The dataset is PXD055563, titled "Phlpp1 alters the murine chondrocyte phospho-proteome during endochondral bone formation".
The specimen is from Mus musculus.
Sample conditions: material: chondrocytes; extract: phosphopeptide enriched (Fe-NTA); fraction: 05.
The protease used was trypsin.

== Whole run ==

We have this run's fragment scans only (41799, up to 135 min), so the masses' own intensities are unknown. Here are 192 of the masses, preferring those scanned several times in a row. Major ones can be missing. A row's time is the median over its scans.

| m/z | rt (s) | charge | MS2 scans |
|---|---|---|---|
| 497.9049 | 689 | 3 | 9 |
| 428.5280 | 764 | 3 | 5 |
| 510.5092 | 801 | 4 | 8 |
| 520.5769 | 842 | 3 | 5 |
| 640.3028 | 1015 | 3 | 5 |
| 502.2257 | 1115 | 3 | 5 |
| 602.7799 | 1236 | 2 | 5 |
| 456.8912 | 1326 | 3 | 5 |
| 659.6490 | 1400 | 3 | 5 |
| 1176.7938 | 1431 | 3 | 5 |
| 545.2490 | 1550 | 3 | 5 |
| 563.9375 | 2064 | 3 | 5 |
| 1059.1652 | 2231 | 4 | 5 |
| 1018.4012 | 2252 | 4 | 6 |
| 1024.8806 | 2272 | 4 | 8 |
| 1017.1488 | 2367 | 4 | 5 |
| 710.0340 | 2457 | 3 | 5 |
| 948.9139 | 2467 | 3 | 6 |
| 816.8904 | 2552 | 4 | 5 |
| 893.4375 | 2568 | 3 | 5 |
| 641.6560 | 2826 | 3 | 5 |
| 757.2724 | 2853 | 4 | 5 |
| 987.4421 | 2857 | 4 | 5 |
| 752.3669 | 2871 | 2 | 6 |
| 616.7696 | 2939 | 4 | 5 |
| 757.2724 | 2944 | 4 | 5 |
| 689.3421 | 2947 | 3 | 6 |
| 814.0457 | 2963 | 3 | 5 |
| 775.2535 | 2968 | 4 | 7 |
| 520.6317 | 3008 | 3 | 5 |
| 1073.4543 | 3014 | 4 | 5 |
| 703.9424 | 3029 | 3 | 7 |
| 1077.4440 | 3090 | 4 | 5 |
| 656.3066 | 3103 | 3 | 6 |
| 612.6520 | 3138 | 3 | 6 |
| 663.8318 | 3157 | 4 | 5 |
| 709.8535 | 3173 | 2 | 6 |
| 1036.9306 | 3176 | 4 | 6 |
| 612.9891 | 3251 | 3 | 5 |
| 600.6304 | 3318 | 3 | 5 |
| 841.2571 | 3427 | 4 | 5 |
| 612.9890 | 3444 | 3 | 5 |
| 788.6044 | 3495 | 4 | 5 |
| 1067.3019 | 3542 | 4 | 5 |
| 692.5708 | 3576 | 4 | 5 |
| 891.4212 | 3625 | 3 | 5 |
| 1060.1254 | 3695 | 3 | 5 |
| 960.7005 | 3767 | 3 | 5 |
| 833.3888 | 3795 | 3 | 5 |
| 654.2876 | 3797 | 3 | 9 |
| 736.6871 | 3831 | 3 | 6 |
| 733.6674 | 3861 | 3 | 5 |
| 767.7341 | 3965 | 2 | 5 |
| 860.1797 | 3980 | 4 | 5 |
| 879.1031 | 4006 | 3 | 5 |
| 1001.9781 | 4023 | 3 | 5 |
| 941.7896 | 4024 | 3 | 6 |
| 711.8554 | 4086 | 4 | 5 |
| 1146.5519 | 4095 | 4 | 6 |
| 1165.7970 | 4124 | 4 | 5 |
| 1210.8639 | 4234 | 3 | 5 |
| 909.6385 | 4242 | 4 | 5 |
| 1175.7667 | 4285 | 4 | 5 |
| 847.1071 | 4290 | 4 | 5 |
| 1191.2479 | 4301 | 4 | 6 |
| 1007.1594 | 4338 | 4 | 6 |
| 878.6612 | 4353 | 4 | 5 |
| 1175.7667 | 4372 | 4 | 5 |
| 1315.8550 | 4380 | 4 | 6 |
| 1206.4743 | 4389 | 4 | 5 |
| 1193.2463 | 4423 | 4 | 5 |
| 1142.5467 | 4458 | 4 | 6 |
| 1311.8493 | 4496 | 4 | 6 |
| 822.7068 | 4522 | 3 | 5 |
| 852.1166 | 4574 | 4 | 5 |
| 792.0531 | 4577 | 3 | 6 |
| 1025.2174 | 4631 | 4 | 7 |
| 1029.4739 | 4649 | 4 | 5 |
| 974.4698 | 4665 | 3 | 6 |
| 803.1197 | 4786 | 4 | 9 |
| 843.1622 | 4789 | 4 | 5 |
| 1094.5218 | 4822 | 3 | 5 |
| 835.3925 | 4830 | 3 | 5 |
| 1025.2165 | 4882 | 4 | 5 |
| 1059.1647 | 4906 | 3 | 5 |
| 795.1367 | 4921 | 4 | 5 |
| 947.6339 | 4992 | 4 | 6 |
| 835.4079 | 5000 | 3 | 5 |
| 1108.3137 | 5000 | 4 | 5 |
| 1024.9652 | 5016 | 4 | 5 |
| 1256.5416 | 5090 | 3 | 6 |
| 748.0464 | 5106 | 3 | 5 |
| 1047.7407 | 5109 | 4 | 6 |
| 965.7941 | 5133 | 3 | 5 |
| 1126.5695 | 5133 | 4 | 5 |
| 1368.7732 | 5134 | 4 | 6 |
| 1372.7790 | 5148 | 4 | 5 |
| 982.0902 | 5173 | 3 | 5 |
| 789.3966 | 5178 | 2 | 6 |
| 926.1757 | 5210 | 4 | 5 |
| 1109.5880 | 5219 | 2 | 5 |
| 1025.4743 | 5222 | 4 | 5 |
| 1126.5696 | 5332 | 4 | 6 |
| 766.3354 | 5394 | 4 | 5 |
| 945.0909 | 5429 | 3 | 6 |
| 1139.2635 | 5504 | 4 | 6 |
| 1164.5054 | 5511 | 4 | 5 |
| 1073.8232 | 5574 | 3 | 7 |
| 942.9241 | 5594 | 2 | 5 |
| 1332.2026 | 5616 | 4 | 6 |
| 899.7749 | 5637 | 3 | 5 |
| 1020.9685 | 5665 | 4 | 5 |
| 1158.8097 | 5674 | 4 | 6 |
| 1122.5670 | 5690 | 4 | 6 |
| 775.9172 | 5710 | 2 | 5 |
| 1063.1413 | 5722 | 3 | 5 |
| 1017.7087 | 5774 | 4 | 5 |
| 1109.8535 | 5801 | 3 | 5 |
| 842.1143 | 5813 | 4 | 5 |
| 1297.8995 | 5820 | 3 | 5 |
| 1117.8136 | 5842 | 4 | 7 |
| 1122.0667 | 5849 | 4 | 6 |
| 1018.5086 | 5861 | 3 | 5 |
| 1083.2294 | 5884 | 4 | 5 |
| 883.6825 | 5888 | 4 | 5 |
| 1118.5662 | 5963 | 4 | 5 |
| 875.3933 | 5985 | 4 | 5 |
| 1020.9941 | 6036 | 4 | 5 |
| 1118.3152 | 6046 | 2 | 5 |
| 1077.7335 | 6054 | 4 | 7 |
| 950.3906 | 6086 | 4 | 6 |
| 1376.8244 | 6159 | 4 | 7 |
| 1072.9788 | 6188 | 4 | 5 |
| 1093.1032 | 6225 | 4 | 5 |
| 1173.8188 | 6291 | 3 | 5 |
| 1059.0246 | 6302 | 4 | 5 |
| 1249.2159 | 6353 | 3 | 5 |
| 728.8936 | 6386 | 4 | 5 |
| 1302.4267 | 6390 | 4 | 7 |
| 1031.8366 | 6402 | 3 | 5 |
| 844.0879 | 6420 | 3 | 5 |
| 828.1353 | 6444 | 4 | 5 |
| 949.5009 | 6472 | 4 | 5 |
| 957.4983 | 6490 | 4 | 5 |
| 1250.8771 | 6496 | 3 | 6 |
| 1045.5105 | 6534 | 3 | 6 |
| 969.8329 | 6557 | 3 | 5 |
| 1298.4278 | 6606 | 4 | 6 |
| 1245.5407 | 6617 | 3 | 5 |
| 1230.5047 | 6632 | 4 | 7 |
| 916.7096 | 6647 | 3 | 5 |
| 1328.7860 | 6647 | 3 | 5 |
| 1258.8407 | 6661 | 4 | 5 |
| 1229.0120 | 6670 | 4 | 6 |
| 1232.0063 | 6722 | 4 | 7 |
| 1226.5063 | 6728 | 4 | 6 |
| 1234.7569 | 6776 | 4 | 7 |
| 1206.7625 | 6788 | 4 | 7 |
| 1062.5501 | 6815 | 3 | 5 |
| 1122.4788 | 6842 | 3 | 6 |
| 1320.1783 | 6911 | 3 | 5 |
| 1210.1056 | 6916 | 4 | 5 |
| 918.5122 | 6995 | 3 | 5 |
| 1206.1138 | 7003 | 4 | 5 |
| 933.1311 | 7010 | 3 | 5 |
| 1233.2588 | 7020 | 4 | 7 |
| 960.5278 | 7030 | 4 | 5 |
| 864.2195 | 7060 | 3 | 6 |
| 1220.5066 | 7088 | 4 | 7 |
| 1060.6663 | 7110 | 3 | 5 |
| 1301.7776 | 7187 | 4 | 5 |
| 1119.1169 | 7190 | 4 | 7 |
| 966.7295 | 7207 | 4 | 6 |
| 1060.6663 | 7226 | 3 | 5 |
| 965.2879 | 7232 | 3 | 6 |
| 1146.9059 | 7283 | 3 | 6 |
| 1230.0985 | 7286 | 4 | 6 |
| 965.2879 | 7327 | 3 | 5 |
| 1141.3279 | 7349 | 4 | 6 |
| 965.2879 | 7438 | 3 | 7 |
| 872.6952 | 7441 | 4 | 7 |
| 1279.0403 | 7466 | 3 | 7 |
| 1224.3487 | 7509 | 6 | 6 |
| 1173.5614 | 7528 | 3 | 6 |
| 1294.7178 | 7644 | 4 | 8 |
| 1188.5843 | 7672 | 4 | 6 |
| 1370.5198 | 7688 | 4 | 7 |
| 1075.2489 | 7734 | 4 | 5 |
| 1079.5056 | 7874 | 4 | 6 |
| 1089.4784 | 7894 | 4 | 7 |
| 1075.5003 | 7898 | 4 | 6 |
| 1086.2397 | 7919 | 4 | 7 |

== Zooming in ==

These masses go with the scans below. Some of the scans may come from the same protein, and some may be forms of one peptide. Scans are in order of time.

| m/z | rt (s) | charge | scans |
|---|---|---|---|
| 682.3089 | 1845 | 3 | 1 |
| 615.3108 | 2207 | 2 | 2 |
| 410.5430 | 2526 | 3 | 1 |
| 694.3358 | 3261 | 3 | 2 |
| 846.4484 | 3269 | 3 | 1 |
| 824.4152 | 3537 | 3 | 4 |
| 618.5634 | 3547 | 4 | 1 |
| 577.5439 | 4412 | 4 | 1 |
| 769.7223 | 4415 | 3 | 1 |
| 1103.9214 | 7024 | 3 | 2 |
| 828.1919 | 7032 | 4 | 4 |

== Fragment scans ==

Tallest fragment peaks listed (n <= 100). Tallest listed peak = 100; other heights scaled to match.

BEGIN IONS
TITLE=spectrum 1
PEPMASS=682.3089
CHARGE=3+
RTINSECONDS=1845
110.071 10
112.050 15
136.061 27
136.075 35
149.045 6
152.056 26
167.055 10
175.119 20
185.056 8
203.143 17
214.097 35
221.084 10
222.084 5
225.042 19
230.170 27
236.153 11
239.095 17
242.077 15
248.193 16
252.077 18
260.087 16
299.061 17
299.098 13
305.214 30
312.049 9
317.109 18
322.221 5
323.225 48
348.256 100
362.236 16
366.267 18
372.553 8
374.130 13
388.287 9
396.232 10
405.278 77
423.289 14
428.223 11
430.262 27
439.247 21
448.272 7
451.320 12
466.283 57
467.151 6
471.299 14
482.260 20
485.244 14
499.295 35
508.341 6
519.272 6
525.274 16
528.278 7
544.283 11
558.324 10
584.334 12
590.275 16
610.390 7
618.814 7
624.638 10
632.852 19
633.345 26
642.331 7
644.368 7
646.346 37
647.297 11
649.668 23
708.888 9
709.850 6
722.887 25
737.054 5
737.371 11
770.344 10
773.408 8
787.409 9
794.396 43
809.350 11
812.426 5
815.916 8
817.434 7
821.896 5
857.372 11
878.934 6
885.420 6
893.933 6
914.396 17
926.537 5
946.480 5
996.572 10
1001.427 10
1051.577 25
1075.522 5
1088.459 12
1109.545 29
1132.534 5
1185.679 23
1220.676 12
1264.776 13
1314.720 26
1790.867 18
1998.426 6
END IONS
Interpreted peaks: Y immonium at 136.08, y1 at 175.12, cleaved tag at 305.21, b1 at 362.24, b6 at 737.37, y8 at 770.34, b7 at 794.40, y9 at 857.37, y10 at 914.40, y11 at 1001.43, y12 at 1088.46
Matches: {"[TMTpro]-GSSSGGGYSSGSSSYGSGGR": "90%"}
Protein: Keratin, type II cytoskeletal 2 epidermal (KRT2, P35908, Homo sapiens) (or a close relative), a common contaminant

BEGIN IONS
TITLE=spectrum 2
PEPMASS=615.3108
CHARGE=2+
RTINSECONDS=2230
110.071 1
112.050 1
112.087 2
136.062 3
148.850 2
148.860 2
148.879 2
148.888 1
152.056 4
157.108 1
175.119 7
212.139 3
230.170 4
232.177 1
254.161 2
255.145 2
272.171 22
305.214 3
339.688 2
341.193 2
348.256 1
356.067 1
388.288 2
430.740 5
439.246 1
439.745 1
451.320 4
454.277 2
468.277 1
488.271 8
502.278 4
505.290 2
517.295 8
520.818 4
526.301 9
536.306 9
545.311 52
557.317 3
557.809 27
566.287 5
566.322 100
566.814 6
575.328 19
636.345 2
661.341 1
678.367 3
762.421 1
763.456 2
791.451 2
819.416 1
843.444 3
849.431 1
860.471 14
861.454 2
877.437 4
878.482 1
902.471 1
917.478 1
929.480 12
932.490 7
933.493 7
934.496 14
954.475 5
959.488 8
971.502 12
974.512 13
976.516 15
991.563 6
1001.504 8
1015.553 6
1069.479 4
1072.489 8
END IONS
Interpreted peaks: R-NH3 immonium at 112.09, y1-H2O at 157.11, y1 at 175.12, y2-H2O at 254.16, y2-NH3 at 255.15, y2 at 272.17, cleaved tag at 305.21, y3-H3PO4 at 341.19, b5-H3PO4++ at 430.74, y4-H3PO4 at 454.28, p-H3PO4++ at 566.32, b3-NH3 at 661.34, b3 at 678.37, a4 at 763.46, b4 at 791.45, b5-H3PO4 at 860.47
Matches: {"[TMTpro]-GC[Carbamidomethyl]RLS[Phospho]PR": "99%"}
Protein: CTP synthase 1 (Ctps1, P70698)

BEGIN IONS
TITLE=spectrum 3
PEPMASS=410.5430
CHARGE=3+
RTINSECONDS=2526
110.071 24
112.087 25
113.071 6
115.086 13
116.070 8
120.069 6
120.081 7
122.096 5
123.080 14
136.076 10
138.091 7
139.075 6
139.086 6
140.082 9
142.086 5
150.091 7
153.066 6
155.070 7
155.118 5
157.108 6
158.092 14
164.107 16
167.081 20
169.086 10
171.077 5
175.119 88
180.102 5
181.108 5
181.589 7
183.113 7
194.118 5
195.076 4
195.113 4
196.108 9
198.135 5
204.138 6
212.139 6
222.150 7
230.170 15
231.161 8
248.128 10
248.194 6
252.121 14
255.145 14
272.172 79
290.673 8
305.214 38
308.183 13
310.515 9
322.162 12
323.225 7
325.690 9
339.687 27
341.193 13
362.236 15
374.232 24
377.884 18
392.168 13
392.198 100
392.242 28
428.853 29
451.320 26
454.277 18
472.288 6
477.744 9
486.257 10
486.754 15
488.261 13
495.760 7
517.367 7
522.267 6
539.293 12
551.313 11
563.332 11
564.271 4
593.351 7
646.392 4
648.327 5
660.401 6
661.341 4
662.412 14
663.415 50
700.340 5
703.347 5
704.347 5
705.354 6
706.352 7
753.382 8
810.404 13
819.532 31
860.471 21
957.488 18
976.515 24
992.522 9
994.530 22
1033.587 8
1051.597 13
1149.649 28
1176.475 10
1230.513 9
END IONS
Interpreted peaks: R-NH3 immonium at 112.09, y1-H2O at 157.11, y1-NH3 at 158.09, y1 at 175.12, y2-NH3 at 255.15, y2 at 272.17, cleaved tag at 305.21, b3++ at 339.69, y3-H3PO4 at 341.19, b1 at 362.24, p-H3PO4+++ at 377.88, y4-H3PO4 at 454.28, b2 at 522.27, b3-NH3 at 661.34, b5-H3PO4 at 860.47
Matches: {"[TMTpro]-GC[Carbamidomethyl]RLS[Phospho]PR": "99%"}
Protein: CTP synthase 1 (Ctps1, P70698)

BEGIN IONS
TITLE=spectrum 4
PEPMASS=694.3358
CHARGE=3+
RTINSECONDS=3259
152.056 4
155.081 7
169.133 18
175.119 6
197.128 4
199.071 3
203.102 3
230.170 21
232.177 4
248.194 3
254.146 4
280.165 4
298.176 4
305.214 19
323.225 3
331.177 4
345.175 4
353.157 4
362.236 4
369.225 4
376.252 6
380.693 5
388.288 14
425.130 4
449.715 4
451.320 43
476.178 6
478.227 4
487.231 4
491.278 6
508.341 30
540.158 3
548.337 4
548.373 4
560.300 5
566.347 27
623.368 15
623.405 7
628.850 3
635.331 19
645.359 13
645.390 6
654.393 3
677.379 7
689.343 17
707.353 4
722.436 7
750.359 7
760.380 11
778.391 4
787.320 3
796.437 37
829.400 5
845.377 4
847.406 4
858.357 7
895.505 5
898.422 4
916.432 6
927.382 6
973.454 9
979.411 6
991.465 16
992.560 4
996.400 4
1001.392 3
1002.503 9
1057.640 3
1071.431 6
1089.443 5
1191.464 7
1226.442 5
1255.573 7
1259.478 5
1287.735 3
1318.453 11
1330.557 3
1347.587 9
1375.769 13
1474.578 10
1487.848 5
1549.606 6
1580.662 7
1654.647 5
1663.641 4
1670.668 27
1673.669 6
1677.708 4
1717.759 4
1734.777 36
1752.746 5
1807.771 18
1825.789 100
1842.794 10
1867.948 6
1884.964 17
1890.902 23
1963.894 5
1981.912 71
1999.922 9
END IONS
Interpreted peaks: int PVT-H2O at 280.17, int PVT at 298.18, cleaved tag at 305.21, b1 at 376.25, y1 at 451.32, b2 at 491.28, y2-H2O at 548.34, b3-H3PO4 at 560.30, y2 at 566.35, y3-H2O at 677.38, b4-H3PO4 at 689.34, b5-H3PO4 at 760.38, b4 at 787.32, y4 at 796.44, b6-H3PO4 at 847.41, b5 at 858.36, y5 at 895.51, b6-H2O at 927.38, b8-H3PO4 at 991.47, y6 at 992.56, b8-H2O at 1071.43, b8 at 1089.44
Matches: {"[TMTpro]-ADS[Phospho]EASSGPVTEDK[TMTpro]": "99%"}
Protein: SLIT-ROBO Rho GTPase-activating protein 1 (Srgap1, Q91Z69)

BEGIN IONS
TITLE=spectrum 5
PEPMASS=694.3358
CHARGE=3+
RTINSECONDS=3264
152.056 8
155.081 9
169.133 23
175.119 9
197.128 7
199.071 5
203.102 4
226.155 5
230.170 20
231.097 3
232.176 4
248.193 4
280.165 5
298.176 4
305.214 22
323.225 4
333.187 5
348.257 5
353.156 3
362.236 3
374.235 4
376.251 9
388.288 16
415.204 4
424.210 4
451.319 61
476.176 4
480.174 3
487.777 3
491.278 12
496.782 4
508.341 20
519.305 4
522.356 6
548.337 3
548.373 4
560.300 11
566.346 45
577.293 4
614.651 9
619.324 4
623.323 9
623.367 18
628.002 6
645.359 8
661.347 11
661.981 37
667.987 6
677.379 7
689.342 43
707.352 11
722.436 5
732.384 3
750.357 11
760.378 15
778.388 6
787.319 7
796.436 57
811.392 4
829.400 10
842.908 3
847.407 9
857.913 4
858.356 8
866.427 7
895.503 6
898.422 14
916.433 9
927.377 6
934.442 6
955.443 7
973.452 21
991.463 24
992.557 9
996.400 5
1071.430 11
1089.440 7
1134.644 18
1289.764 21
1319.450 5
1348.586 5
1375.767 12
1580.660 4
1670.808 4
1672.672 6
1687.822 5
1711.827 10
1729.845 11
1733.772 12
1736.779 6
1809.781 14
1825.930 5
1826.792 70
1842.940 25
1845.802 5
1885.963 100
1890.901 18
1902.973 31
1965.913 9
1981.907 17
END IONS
Same precursor as scan 4 and at about the same time. The peaks in common include that scan's b4, b5, b8, y1, y2, y4, y5 and y6.
Interpreted peaks: int PVT-H2O at 280.17, int PVT at 298.18, cleaved tag at 305.21, a1 at 348.26, b1 at 376.25, y1 at 451.32, y6-H2O++ at 487.78, b2 at 491.28, y6++ at 496.78, y2-H2O at 548.34, b3-H3PO4 at 560.30, y2 at 566.35, y3-H2O at 677.38, b4-H3PO4 at 689.34, b5-H3PO4 at 760.38, b4 at 787.32, y4 at 796.44, b6-H3PO4 at 847.41, b5 at 858.36, y5 at 895.50, b6-H2O at 927.38, b7-H3PO4 at 934.44, b8-H3PO4 at 991.46, y6 at 992.56, b8-H2O at 1071.43, b8 at 1089.44
Matches: {"[TMTpro]-ADS[Phospho]EASSGPVTEDK[TMTpro]": "99%"}
Protein: SLIT-ROBO Rho GTPase-activating protein 1 (Srgap1, Q91Z69)

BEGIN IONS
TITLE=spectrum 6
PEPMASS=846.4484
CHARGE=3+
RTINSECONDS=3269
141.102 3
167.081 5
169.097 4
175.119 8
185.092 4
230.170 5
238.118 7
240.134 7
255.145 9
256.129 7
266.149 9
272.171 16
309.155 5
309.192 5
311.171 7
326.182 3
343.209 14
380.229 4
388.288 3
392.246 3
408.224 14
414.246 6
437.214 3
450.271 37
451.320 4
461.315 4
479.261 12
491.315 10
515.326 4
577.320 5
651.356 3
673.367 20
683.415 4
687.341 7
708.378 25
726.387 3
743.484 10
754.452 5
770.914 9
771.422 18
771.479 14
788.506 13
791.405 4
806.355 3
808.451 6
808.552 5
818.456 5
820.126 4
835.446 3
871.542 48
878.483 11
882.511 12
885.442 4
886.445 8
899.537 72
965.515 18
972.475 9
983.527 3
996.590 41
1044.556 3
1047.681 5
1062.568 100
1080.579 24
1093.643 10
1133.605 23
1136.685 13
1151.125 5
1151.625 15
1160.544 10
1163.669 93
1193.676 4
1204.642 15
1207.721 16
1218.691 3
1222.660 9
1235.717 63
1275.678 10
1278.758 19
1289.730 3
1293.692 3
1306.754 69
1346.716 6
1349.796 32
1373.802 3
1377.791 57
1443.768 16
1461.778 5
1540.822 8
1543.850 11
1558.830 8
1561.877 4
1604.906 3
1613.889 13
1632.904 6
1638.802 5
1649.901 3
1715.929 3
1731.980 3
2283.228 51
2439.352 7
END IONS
Interpreted peaks: int AP-CO at 141.10, int PS-H2O at 167.08, int AP at 169.10, y1 at 175.12, int PS at 185.09, int APS-H2O at 238.12, int APA at 240.13, y2-NH3 at 255.15, int APS at 256.13, int PPA at 266.15, y2 at 272.17, int APAA at 311.17, y3-NH3 at 326.18, y3 at 343.21, int PPAAA at 408.22, y4 at 414.25, b6++ at 450.27, b1 at 461.32, int PPAAAA at 479.26, b2-NH3 at 515.33, y7-H3PO4 at 651.36, b4-NH3 at 683.42, y8-H3PO4 at 708.38, a5 at 743.48, b5-NH3 at 754.45, y18-H3PO4++ at 770.91, b5 at 771.48, y8 at 806.36, b15-NH3++ at 808.45, a6 at 871.54, y10-H3PO4 at 878.48, b6-NH3 at 882.51, b6 at 899.54, y11-H3PO4 at 965.52, b7 at 996.59, b8 at 1093.64, y12 at 1160.54, y14-H3PO4 at 1204.64, a10 at 1207.72, b10-NH3 at 1218.69, b10 at 1235.72, y15-H3PO4 at 1275.68, a11 at 1278.76, b11-NH3 at 1289.73, b11 at 1306.75, y16-H3PO4 at 1346.72, a12 at 1349.80, b12 at 1377.79, y17-H3PO4 at 1443.77, y18-H3PO4 at 1540.82, b14 at 1561.88, b15 at 1632.90, y18 at 1638.80, b16 at 1731.98
Matches: {"[TMTpro]-RAPAAQPPAAAAPSAVGS[Phospho]PAAAPR": "99%"}
Protein: Coiled-coil-helix-coiled-coil-helix domain-containing protein 2 (Chchd2, Q9D1L0)

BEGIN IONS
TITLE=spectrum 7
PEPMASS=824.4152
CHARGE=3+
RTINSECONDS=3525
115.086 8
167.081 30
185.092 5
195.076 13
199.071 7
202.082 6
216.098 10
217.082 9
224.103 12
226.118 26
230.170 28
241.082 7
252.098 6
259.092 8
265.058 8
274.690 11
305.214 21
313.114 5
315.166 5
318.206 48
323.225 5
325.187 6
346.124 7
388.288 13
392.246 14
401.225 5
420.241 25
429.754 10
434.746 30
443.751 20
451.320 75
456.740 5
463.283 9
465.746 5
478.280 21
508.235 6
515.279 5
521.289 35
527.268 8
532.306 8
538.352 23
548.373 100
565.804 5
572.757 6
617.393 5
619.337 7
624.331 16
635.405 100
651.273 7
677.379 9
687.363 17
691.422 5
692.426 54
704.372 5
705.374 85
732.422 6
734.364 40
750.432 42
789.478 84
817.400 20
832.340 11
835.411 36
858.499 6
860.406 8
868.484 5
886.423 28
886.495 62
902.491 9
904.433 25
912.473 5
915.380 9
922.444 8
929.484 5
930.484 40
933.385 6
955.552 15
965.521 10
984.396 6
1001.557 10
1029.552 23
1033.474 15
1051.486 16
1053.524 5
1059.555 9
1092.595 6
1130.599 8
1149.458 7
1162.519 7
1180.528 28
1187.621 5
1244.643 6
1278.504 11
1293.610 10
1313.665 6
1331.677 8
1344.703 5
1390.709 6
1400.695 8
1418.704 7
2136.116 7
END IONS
Interpreted peaks: int PS-H2O at 167.08, int PS at 185.09, int GGS at 202.08, int TGG at 216.10, int PQ at 226.12, int PS[Phospho] at 265.06, cleaved tag at 305.21, int VTGG at 315.17, y3++ at 318.21, int PQV at 325.19, a1 at 392.25, b1 at 420.24, y6-H3PO4++ at 429.75, y1 at 451.32, y7-H3PO4++ at 478.28, b2 at 521.29, y7++ at 527.27, y2 at 538.35, y3-H2O at 617.39, y3 at 635.41, a4 at 677.38, b4-H2O at 687.36, y4 at 692.43, b4 at 705.37, y5 at 789.48, y14++ at 835.41, y6-H3PO4 at 858.50, a6 at 902.49, b6-H2O at 912.47, b6 at 930.48, y7-H3PO4 at 955.55, a7 at 1001.56, b7 at 1029.55, y7 at 1053.52, b8 at 1130.60, b9 at 1187.62, b10 at 1244.64, b11-H2O at 1313.67, b11 at 1331.68, y12-H3PO4 at 1344.70, a12 at 1390.71, b12-H2O at 1400.70, b12 at 1418.70
Matches: {"[TMTpro]-DTPSPQVTGGSSPS[Phospho]PGPSK[TMTpro]": "99%"}
Protein: Microtubule-associated tumor suppressor 1 homolog (Mtus1, Q5HZI1)

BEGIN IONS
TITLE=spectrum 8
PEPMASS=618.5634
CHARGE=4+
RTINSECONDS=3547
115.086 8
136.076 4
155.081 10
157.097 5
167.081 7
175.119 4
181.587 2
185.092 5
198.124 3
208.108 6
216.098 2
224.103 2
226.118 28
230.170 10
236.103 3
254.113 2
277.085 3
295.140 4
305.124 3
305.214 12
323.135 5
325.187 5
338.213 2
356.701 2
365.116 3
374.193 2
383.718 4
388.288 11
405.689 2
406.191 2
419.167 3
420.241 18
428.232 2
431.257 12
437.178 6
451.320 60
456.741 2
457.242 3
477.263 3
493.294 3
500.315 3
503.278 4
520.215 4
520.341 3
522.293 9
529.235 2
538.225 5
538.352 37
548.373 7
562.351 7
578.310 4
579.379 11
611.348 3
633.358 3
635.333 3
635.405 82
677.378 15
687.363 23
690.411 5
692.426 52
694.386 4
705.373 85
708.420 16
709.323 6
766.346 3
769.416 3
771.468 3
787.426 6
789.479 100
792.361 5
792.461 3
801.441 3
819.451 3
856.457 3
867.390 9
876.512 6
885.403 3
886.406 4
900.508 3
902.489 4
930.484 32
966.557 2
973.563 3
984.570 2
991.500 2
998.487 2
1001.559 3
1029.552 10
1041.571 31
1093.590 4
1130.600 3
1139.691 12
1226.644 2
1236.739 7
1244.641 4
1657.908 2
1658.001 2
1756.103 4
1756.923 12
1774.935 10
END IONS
The same neutral mass as scan 7, in a different charge state and at about the same time. A modification may sit on another residue here, which would move the fragments between the two sites. Shared peaks include that scan's b7, b8, b10, y1, y2, y3, y4 and y5.
Interpreted peaks: int PG at 155.08, int PS-CO at 157.10, int PS-H2O at 167.08, int PS at 185.09, int PQ-CO at 198.12, int TGG at 216.10, int PQ at 226.12, cleaved tag at 305.21, int PQV at 325.19, b1 at 420.24, y1 at 451.32, a2 at 493.29, b2-H2O at 503.28, y2-H2O at 520.34, y2 at 538.35, y3 at 635.41, a4 at 677.38, b4-H2O at 687.36, y4 at 692.43, b4 at 705.37, y5-H2O at 771.47, y5 at 789.48, y6 at 876.51, a6 at 902.49, b6 at 930.48, y7 at 973.56, a7 at 1001.56, b7 at 1029.55, b8 at 1130.60, b10-H2O at 1226.64, b10 at 1244.64
Matches: {"[TMTpro]-DTPSPQVTGGSS[Phospho]PSPGPSK[TMTpro]": "75%", "[TMTpro]-DTPSPQVTGGS[Phospho]SPSPGPSK[TMTpro]": "20%"}
Protein: Microtubule-associated tumor suppressor 1 homolog (Mtus1, Q5HZI1)

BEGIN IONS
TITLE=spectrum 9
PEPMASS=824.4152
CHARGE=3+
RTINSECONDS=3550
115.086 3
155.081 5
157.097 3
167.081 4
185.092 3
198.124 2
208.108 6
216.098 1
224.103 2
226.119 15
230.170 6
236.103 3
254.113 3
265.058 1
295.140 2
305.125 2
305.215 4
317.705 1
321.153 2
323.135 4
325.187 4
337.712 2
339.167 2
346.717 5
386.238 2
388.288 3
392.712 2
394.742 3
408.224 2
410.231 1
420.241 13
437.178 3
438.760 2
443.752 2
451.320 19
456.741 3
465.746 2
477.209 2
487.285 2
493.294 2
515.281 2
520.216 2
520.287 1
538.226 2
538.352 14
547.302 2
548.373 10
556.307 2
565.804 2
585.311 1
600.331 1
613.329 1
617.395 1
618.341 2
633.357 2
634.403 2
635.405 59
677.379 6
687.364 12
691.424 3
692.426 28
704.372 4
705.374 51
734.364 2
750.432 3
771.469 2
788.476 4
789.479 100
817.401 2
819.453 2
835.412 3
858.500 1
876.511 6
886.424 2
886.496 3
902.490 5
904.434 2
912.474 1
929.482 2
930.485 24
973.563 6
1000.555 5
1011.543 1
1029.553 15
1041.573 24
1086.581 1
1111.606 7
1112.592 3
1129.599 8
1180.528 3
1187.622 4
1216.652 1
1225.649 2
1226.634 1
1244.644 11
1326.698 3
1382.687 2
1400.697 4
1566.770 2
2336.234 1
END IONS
Same precursor as scan 7 and at about the same time. A modification may sit on another residue here, which would move the fragments between the two sites. Shared peaks include scan 7's b9, b10, y1, y2, y3, y4, y5 and y14++.
Interpreted peaks: int PG at 155.08, int PS-CO at 157.10, int PS-H2O at 167.08, int PS at 185.09, int PQ-CO at 198.12, int TGG at 216.10, int PQ at 226.12, int S[Phospho]P at 265.06, cleaved tag at 305.22, int PQV at 325.19, y4-H2O++ at 337.71, int PSPG at 339.17, y4++ at 346.72, y5-H2O++ at 386.24, b1 at 420.24, y6++ at 438.76, y1 at 451.32, y7++ at 487.29, a2 at 493.29, y2 at 538.35, b3-H2O at 600.33, y3-H2O at 617.40, b3 at 618.34, y3 at 635.41, a4 at 677.38, b4-H2O at 687.36, y4 at 692.43, b4 at 705.37, y5-H2O at 771.47, y5 at 789.48, y14++ at 835.41, y6-H2O at 858.50, y6 at 876.51, a6 at 902.49, b6-H2O at 912.47, b6 at 930.49, y7 at 973.56, b7-H2O at 1011.54, b7 at 1029.55, b8-H2O at 1112.59, b9 at 1187.62, a10 at 1216.65, b10-H2O at 1226.63, b10 at 1244.64, b12-H3PO4 at 1400.70
Matches: {"[TMTpro]-DTPSPQVTGGSS[Phospho]PSPGPSK[TMTpro]": "85%", "[TMTpro]-DTPSPQVTGGS[Phospho]SPSPGPSK[TMTpro]": "15%"}
Protein: Microtubule-associated tumor suppressor 1 homolog (Mtus1, Q5HZI1)

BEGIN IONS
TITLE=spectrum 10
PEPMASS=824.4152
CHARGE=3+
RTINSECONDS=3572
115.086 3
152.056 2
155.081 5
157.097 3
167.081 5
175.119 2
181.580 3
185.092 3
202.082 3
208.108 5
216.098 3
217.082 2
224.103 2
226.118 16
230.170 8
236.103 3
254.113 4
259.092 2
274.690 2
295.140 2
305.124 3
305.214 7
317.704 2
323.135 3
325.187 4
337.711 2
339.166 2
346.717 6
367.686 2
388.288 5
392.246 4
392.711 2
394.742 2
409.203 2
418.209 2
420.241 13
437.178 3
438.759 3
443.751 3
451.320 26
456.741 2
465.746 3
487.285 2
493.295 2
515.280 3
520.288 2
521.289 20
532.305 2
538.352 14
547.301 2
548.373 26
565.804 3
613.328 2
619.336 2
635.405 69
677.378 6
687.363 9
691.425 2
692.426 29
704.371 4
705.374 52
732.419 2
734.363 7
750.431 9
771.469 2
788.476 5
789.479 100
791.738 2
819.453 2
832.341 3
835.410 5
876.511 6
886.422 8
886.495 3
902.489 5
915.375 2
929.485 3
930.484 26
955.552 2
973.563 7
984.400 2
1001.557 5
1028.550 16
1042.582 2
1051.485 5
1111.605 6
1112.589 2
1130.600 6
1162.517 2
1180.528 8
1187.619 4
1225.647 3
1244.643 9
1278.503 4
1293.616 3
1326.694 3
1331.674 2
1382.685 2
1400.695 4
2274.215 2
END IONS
Same precursor as scan 7. A modification may sit on another residue here, which would move the fragments between the two sites. Shared peaks include that scan's b10, b11, y1, y2, y3, y4, y5 and y14++.
Interpreted peaks: int PG at 155.08, int PS-CO at 157.10, int PS-H2O at 167.08, int PS at 185.09, int GGS at 202.08, int TGG at 216.10, int PQ at 226.12, cleaved tag at 305.21, int PQV at 325.19, y4-H2O++ at 337.71, int PSPG at 339.17, y4++ at 346.72, a1 at 392.25, b1 at 420.24, y6++ at 438.76, y1 at 451.32, y7++ at 487.29, a2 at 493.30, b2 at 521.29, y2 at 538.35, y3 at 635.41, a4 at 677.38, b4-H2O at 687.36, y4 at 692.43, b4 at 705.37, y5-H2O at 771.47, y5 at 789.48, y14++ at 835.41, y6 at 876.51, a6 at 902.49, b6 at 930.48, y7-H2O at 955.55, y7 at 973.56, y8-H3PO4 at 1042.58, b8-H2O at 1112.59, b8 at 1130.60, b9 at 1187.62, b10 at 1244.64, b11 at 1331.67, b12-H3PO4 at 1400.70
Matches: {"[TMTpro]-DTPSPQVTGGSS[Phospho]PSPGPSK[TMTpro]": "98%"}
Protein: Microtubule-associated tumor suppressor 1 homolog (Mtus1, Q5HZI1)

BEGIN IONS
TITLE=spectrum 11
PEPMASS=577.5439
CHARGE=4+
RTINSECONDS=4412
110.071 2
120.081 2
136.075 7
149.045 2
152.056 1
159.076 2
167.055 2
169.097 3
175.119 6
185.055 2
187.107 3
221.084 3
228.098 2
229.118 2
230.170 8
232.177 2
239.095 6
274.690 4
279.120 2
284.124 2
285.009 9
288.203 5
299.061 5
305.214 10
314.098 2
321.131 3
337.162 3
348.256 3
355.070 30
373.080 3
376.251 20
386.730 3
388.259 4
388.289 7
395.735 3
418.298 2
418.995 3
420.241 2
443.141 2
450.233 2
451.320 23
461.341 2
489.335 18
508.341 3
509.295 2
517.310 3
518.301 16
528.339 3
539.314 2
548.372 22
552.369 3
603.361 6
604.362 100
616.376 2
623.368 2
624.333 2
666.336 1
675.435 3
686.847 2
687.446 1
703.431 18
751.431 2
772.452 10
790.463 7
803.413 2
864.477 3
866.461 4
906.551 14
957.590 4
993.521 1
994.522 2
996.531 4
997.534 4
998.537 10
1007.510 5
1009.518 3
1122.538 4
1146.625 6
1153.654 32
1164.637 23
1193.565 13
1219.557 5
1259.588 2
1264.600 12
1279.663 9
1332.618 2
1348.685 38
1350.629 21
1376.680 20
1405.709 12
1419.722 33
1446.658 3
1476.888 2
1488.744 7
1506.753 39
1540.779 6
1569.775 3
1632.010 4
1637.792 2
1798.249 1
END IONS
Interpreted peaks: int SA at 159.08, int VS-H2O at 169.10, int VS at 187.11, int LD at 229.12, y2++ at 274.69, cleaved tag at 305.21, a1 at 348.26, b1 at 376.25, y4++ at 388.26, y1 at 451.32, a2 at 461.34, b2 at 489.34, y6-H2O++ at 509.30, y6++ at 518.30, y2 at 548.37, b3 at 604.36, a4 at 675.44, y3-NH3 at 687.45, b4 at 703.43, b5-H2O at 772.45, b5 at 790.46, y12-H3PO4++ at 803.41, y5 at 906.55, y7-H2O at 1146.63, y7 at 1164.64, y8 at 1279.66, y9-H3PO4 at 1348.69, y10-H3PO4 at 1419.72, y9 at 1446.66, y11-H3PO4 at 1506.75
Matches: {"[TMTpro]-ALDVSAS[Phospho]DEEMARPK[TMTpro]": "98%"}
Protein: Acylamino-acid-releasing enzyme (Apeh, Q8R146)

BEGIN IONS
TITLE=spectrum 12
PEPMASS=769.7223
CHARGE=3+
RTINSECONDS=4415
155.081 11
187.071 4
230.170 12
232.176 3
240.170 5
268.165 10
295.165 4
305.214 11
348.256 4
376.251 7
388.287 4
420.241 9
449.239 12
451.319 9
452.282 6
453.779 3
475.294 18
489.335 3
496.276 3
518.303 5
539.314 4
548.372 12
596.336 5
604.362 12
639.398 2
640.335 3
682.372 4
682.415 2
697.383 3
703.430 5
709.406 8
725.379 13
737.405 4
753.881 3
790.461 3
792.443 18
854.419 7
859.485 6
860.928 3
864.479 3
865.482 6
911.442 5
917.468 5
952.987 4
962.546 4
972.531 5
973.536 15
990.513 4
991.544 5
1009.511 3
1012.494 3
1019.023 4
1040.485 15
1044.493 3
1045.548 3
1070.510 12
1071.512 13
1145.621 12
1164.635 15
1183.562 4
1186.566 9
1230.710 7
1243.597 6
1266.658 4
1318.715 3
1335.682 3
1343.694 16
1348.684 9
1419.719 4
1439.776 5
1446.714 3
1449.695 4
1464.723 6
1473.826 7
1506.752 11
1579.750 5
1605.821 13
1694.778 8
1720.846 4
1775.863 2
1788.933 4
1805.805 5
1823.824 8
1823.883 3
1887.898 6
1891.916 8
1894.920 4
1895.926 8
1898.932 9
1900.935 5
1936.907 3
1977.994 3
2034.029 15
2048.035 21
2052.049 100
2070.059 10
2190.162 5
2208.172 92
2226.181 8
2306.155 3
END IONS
The same neutral mass as scan 11, in a different charge state and at about the same time. Shared peaks include scan 11's b2, b3, b4, b5, y1, y2, y6++ and y7.
Interpreted peaks: cleaved tag at 305.21, a1 at 348.26, b1 at 376.25, y1 at 451.32, y5++ at 453.78, b2 at 489.34, y6++ at 518.30, y2 at 548.37, b3 at 604.36, y8++ at 640.34, b4 at 703.43, y11-H3PO4++ at 753.88, b5 at 790.46, y13-H3PO4++ at 860.93, y14-H3PO4++ at 917.47, b8-H3PO4 at 1045.55, y7 at 1164.64, y9-H3PO4 at 1348.68, y10-H3PO4 at 1419.72, y11-H3PO4 at 1506.75, y12-H3PO4 at 1605.82, y13-H3PO4 at 1720.85
Matches: {"[TMTpro]-ALDVSAS[Phospho]DEEMARPK[TMTpro]": "95%"}
Protein: Acylamino-acid-releasing enzyme (Apeh, Q8R146)

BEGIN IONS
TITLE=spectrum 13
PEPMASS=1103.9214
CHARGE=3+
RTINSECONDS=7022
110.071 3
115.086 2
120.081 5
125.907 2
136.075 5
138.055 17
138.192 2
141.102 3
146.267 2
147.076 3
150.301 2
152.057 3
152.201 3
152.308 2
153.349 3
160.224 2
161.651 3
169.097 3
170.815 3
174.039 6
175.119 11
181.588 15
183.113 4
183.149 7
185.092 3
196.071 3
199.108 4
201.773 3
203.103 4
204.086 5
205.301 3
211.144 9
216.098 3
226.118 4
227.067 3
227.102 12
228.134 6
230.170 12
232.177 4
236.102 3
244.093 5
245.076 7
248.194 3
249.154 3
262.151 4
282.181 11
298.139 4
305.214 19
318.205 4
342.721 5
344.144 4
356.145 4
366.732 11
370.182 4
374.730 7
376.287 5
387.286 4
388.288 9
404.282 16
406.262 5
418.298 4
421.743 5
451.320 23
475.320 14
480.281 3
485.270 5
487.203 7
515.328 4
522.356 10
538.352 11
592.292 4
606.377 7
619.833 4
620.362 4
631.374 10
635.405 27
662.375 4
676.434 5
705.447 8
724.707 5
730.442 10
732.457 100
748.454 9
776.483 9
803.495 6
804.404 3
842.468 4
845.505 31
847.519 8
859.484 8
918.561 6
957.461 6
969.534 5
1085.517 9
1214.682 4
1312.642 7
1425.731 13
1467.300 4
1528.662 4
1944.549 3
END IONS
Interpreted peaks: int PLA at 282.18, cleaved tag at 305.21, y3++ at 318.21, int DEV at 344.14, y4++ at 366.73, a1 at 376.29, b1 at 404.28, y1 at 451.32, b2 at 475.32, int IEDE at 487.20, y2 at 538.35, b4-H3PO4 at 631.37, y3 at 635.41, b5-H3PO4 at 730.44, y4 at 732.46, y5 at 803.50, b6-H3PO4 at 859.48, b6 at 957.46, b7 at 1085.52, b9 at 1312.64, b10 at 1425.73
Matches: {"[TMTpro]-VASS[Phospho]VEQLNIIEDEVSQPLAAPPSK[TMTpro]": "70%", "[TMTpro]-VAS[Phospho]SVEQLNIIEDEVSQPLAAPPSK[TMTpro]": "25%"}
Protein: Membrane-associated phosphatidylinositol transfer protein 2 (Pitpnm2, Q6ZPQ6)

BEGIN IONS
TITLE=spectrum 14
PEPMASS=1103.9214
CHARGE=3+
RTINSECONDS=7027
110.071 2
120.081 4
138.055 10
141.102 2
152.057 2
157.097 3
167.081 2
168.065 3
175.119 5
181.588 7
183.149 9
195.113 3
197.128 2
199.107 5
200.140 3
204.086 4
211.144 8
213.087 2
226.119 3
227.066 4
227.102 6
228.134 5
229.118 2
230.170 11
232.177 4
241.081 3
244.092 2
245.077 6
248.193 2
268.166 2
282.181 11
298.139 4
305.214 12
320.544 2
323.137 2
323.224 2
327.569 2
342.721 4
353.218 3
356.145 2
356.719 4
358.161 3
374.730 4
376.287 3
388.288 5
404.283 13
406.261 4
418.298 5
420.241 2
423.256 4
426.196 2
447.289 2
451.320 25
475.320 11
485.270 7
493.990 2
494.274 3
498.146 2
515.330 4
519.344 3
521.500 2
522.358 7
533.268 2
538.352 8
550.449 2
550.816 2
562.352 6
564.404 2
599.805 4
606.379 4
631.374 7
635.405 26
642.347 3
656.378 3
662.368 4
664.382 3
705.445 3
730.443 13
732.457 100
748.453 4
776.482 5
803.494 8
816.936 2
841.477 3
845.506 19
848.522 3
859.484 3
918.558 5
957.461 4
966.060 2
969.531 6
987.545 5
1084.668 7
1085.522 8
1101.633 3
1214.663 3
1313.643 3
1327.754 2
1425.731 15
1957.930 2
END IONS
Interpreted peaks: int PL-CO at 183.15, int PP at 195.11, int LN-CO at 200.14, int PL at 211.14, int QP at 226.12, int ED-H2O at 227.07, int LN at 228.13, int VE at 229.12, int ED at 245.08, int PLA at 282.18, cleaved tag at 305.21, int PLAA at 353.22, int IED at 358.16, a1 at 376.29, b1 at 404.28, y1 at 451.32, b2 at 475.32, y2 at 538.35, b3 at 562.35, b4-H3PO4 at 631.37, y3 at 635.41, b5-H3PO4 at 730.44, y4 at 732.46, y5 at 803.49, b6-H3PO4 at 859.48, b6 at 957.46, b7-H3PO4 at 987.55, y8 at 1084.67, b7 at 1085.52, b9-H3PO4 at 1214.66, b10-H3PO4 at 1327.75, b10 at 1425.73
Matches: {"[TMTpro]-VASS[Phospho]VEQLNIIEDEVSQPLAAPPSK[TMTpro]": "98%"}
Protein: Membrane-associated phosphatidylinositol transfer protein 2 (Pitpnm2, Q6ZPQ6)

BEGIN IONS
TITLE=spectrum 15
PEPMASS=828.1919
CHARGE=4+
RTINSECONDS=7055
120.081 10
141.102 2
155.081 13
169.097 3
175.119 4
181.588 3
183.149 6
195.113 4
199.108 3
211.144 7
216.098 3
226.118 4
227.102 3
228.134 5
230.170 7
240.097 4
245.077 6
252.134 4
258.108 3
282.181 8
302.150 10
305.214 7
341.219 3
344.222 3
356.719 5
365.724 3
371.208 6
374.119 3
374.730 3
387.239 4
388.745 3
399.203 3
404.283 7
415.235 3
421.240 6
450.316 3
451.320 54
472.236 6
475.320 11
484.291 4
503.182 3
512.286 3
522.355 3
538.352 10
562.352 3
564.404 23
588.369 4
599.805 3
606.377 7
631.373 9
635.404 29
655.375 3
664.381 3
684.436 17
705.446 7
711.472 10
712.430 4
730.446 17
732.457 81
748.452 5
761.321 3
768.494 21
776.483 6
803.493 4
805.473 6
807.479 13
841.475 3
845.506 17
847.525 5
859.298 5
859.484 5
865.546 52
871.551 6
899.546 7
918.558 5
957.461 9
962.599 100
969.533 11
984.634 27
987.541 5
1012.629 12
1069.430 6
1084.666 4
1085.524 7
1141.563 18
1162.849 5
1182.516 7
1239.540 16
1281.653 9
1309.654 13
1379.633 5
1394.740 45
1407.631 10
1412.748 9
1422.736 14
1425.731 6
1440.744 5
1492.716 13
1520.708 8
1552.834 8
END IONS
The same neutral mass as scan 14, at another charge and at about the same time. Shared peaks include scan 14's b7, b10, y1, y2, y3, y4, y5 and y8.
Interpreted peaks: int PLA at 282.18, cleaved tag at 305.21, int LNI at 341.22, int EDE at 374.12, b1 at 404.28, y1 at 451.32, b2 at 475.32, y2 at 538.35, b3 at 562.35, b4-H3PO4 at 631.37, y3 at 635.40, b5-H3PO4 at 730.45, y4 at 732.46, y5 at 803.49, b6-H3PO4 at 859.48, b6 at 957.46, b7-H3PO4 at 987.54, y8 at 1084.67, b7 at 1085.52, b10 at 1425.73
Matches: {"[TMTpro]-VASS[Phospho]VEQLNIIEDEVSQPLAAPPSK[TMTpro]": "95%"}
Protein: Membrane-associated phosphatidylinositol transfer protein 2 (Pitpnm2, Q6ZPQ6)

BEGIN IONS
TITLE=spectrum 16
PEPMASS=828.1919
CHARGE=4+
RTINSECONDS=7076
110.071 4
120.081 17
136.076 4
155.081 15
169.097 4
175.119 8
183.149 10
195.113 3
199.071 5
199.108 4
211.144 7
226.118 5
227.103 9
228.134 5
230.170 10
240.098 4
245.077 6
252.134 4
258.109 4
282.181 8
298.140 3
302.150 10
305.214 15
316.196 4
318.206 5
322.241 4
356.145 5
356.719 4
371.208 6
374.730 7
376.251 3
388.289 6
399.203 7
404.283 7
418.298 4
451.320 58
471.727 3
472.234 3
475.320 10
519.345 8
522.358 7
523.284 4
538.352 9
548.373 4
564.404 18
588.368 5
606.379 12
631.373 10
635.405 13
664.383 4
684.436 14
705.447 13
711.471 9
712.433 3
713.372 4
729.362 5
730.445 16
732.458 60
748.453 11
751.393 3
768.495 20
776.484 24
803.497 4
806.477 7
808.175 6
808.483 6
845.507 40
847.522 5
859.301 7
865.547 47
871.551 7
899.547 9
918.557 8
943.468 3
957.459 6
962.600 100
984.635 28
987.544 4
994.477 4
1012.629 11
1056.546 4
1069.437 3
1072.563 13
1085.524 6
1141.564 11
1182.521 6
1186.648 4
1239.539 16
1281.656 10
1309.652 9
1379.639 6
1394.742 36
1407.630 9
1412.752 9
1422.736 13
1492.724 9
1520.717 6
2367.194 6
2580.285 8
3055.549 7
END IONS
The same precursor as scan 15 and at about the same time. A modification may sit on another residue here, which would move the fragments between the two sites. Recurring here: scan 15's b2, b6, b7, y1, y2, y3, y4 and y5.
Interpreted peaks: cleaved tag at 305.21, y3++ at 318.21, b1 at 404.28, y1 at 451.32, b2 at 475.32, y2 at 538.35, b4-H3PO4 at 631.37, y3 at 635.41, b5-H3PO4 at 730.45, y4 at 732.46, y5 at 803.50, b6 at 957.46, b7-H3PO4 at 987.54, b7 at 1085.52
Matches: {"[TMTpro]-VAS[Phospho]SVEQLNIIEDEVSQPLAAPPSK[TMTpro]": "50%", "[TMTpro]-VASS[Phospho]VEQLNIIEDEVSQPLAAPPSK[TMTpro]": "35%"}
Protein: Membrane-associated phosphatidylinositol transfer protein 2 (Pitpnm2, Q6ZPQ6)

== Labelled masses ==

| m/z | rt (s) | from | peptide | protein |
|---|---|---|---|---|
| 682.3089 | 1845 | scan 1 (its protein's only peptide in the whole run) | [TMTpro]-GSSSGGGYSSGSSSYGSGGR | KRT2 of Homo sapiens (or a close relative), a contaminant (rests on one peptide) |
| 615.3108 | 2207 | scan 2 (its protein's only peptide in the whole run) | [TMTpro]-GC[Carbamidomethyl]RLS[Phospho]PR | Ctps1 (rests on one peptide) |
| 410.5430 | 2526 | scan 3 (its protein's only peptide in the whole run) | [TMTpro]-GC[Carbamidomethyl]RLS[Phospho]PR | Ctps1 (rests on one peptide) |
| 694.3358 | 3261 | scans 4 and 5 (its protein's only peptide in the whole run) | [TMTpro]-ADS[Phospho]EASSGPVTEDK[TMTpro] | Srgap1 (rests on one peptide) |
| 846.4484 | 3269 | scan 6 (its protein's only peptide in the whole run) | [TMTpro]-RAPAAQPPAAAAPSAVGS[Phospho]PAAAPR | Chchd2 (rests on one peptide) |
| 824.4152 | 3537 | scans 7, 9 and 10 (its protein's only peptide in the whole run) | [TMTpro]-DTPSPQVTGGSSPS[Phospho]PGPSK[TMTpro] | Mtus1 (rests on one peptide) |
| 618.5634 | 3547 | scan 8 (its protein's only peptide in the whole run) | [TMTpro]-DTPSPQVTGGSS[Phospho]PSPGPSK[TMTpro] (site uncertain) | Mtus1 (rests on one peptide) |
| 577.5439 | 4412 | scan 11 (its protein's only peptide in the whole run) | [TMTpro]-ALDVSAS[Phospho]DEEMARPK[TMTpro] | Apeh (rests on one peptide) |
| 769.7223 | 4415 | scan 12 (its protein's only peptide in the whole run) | [TMTpro]-ALDVSAS[Phospho]DEEMARPK[TMTpro] | Apeh (rests on one peptide) |
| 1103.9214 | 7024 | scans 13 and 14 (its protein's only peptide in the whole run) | [TMTpro]-VASS[Phospho]VEQLNIIEDEVSQPLAAPPSK[TMTpro] | Pitpnm2 (rests on one peptide) |
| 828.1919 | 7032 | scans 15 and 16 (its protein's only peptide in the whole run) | [TMTpro]-VASS[Phospho]VEQLNIIEDEVSQPLAAPPSK[TMTpro] | Pitpnm2 (rests on one peptide) |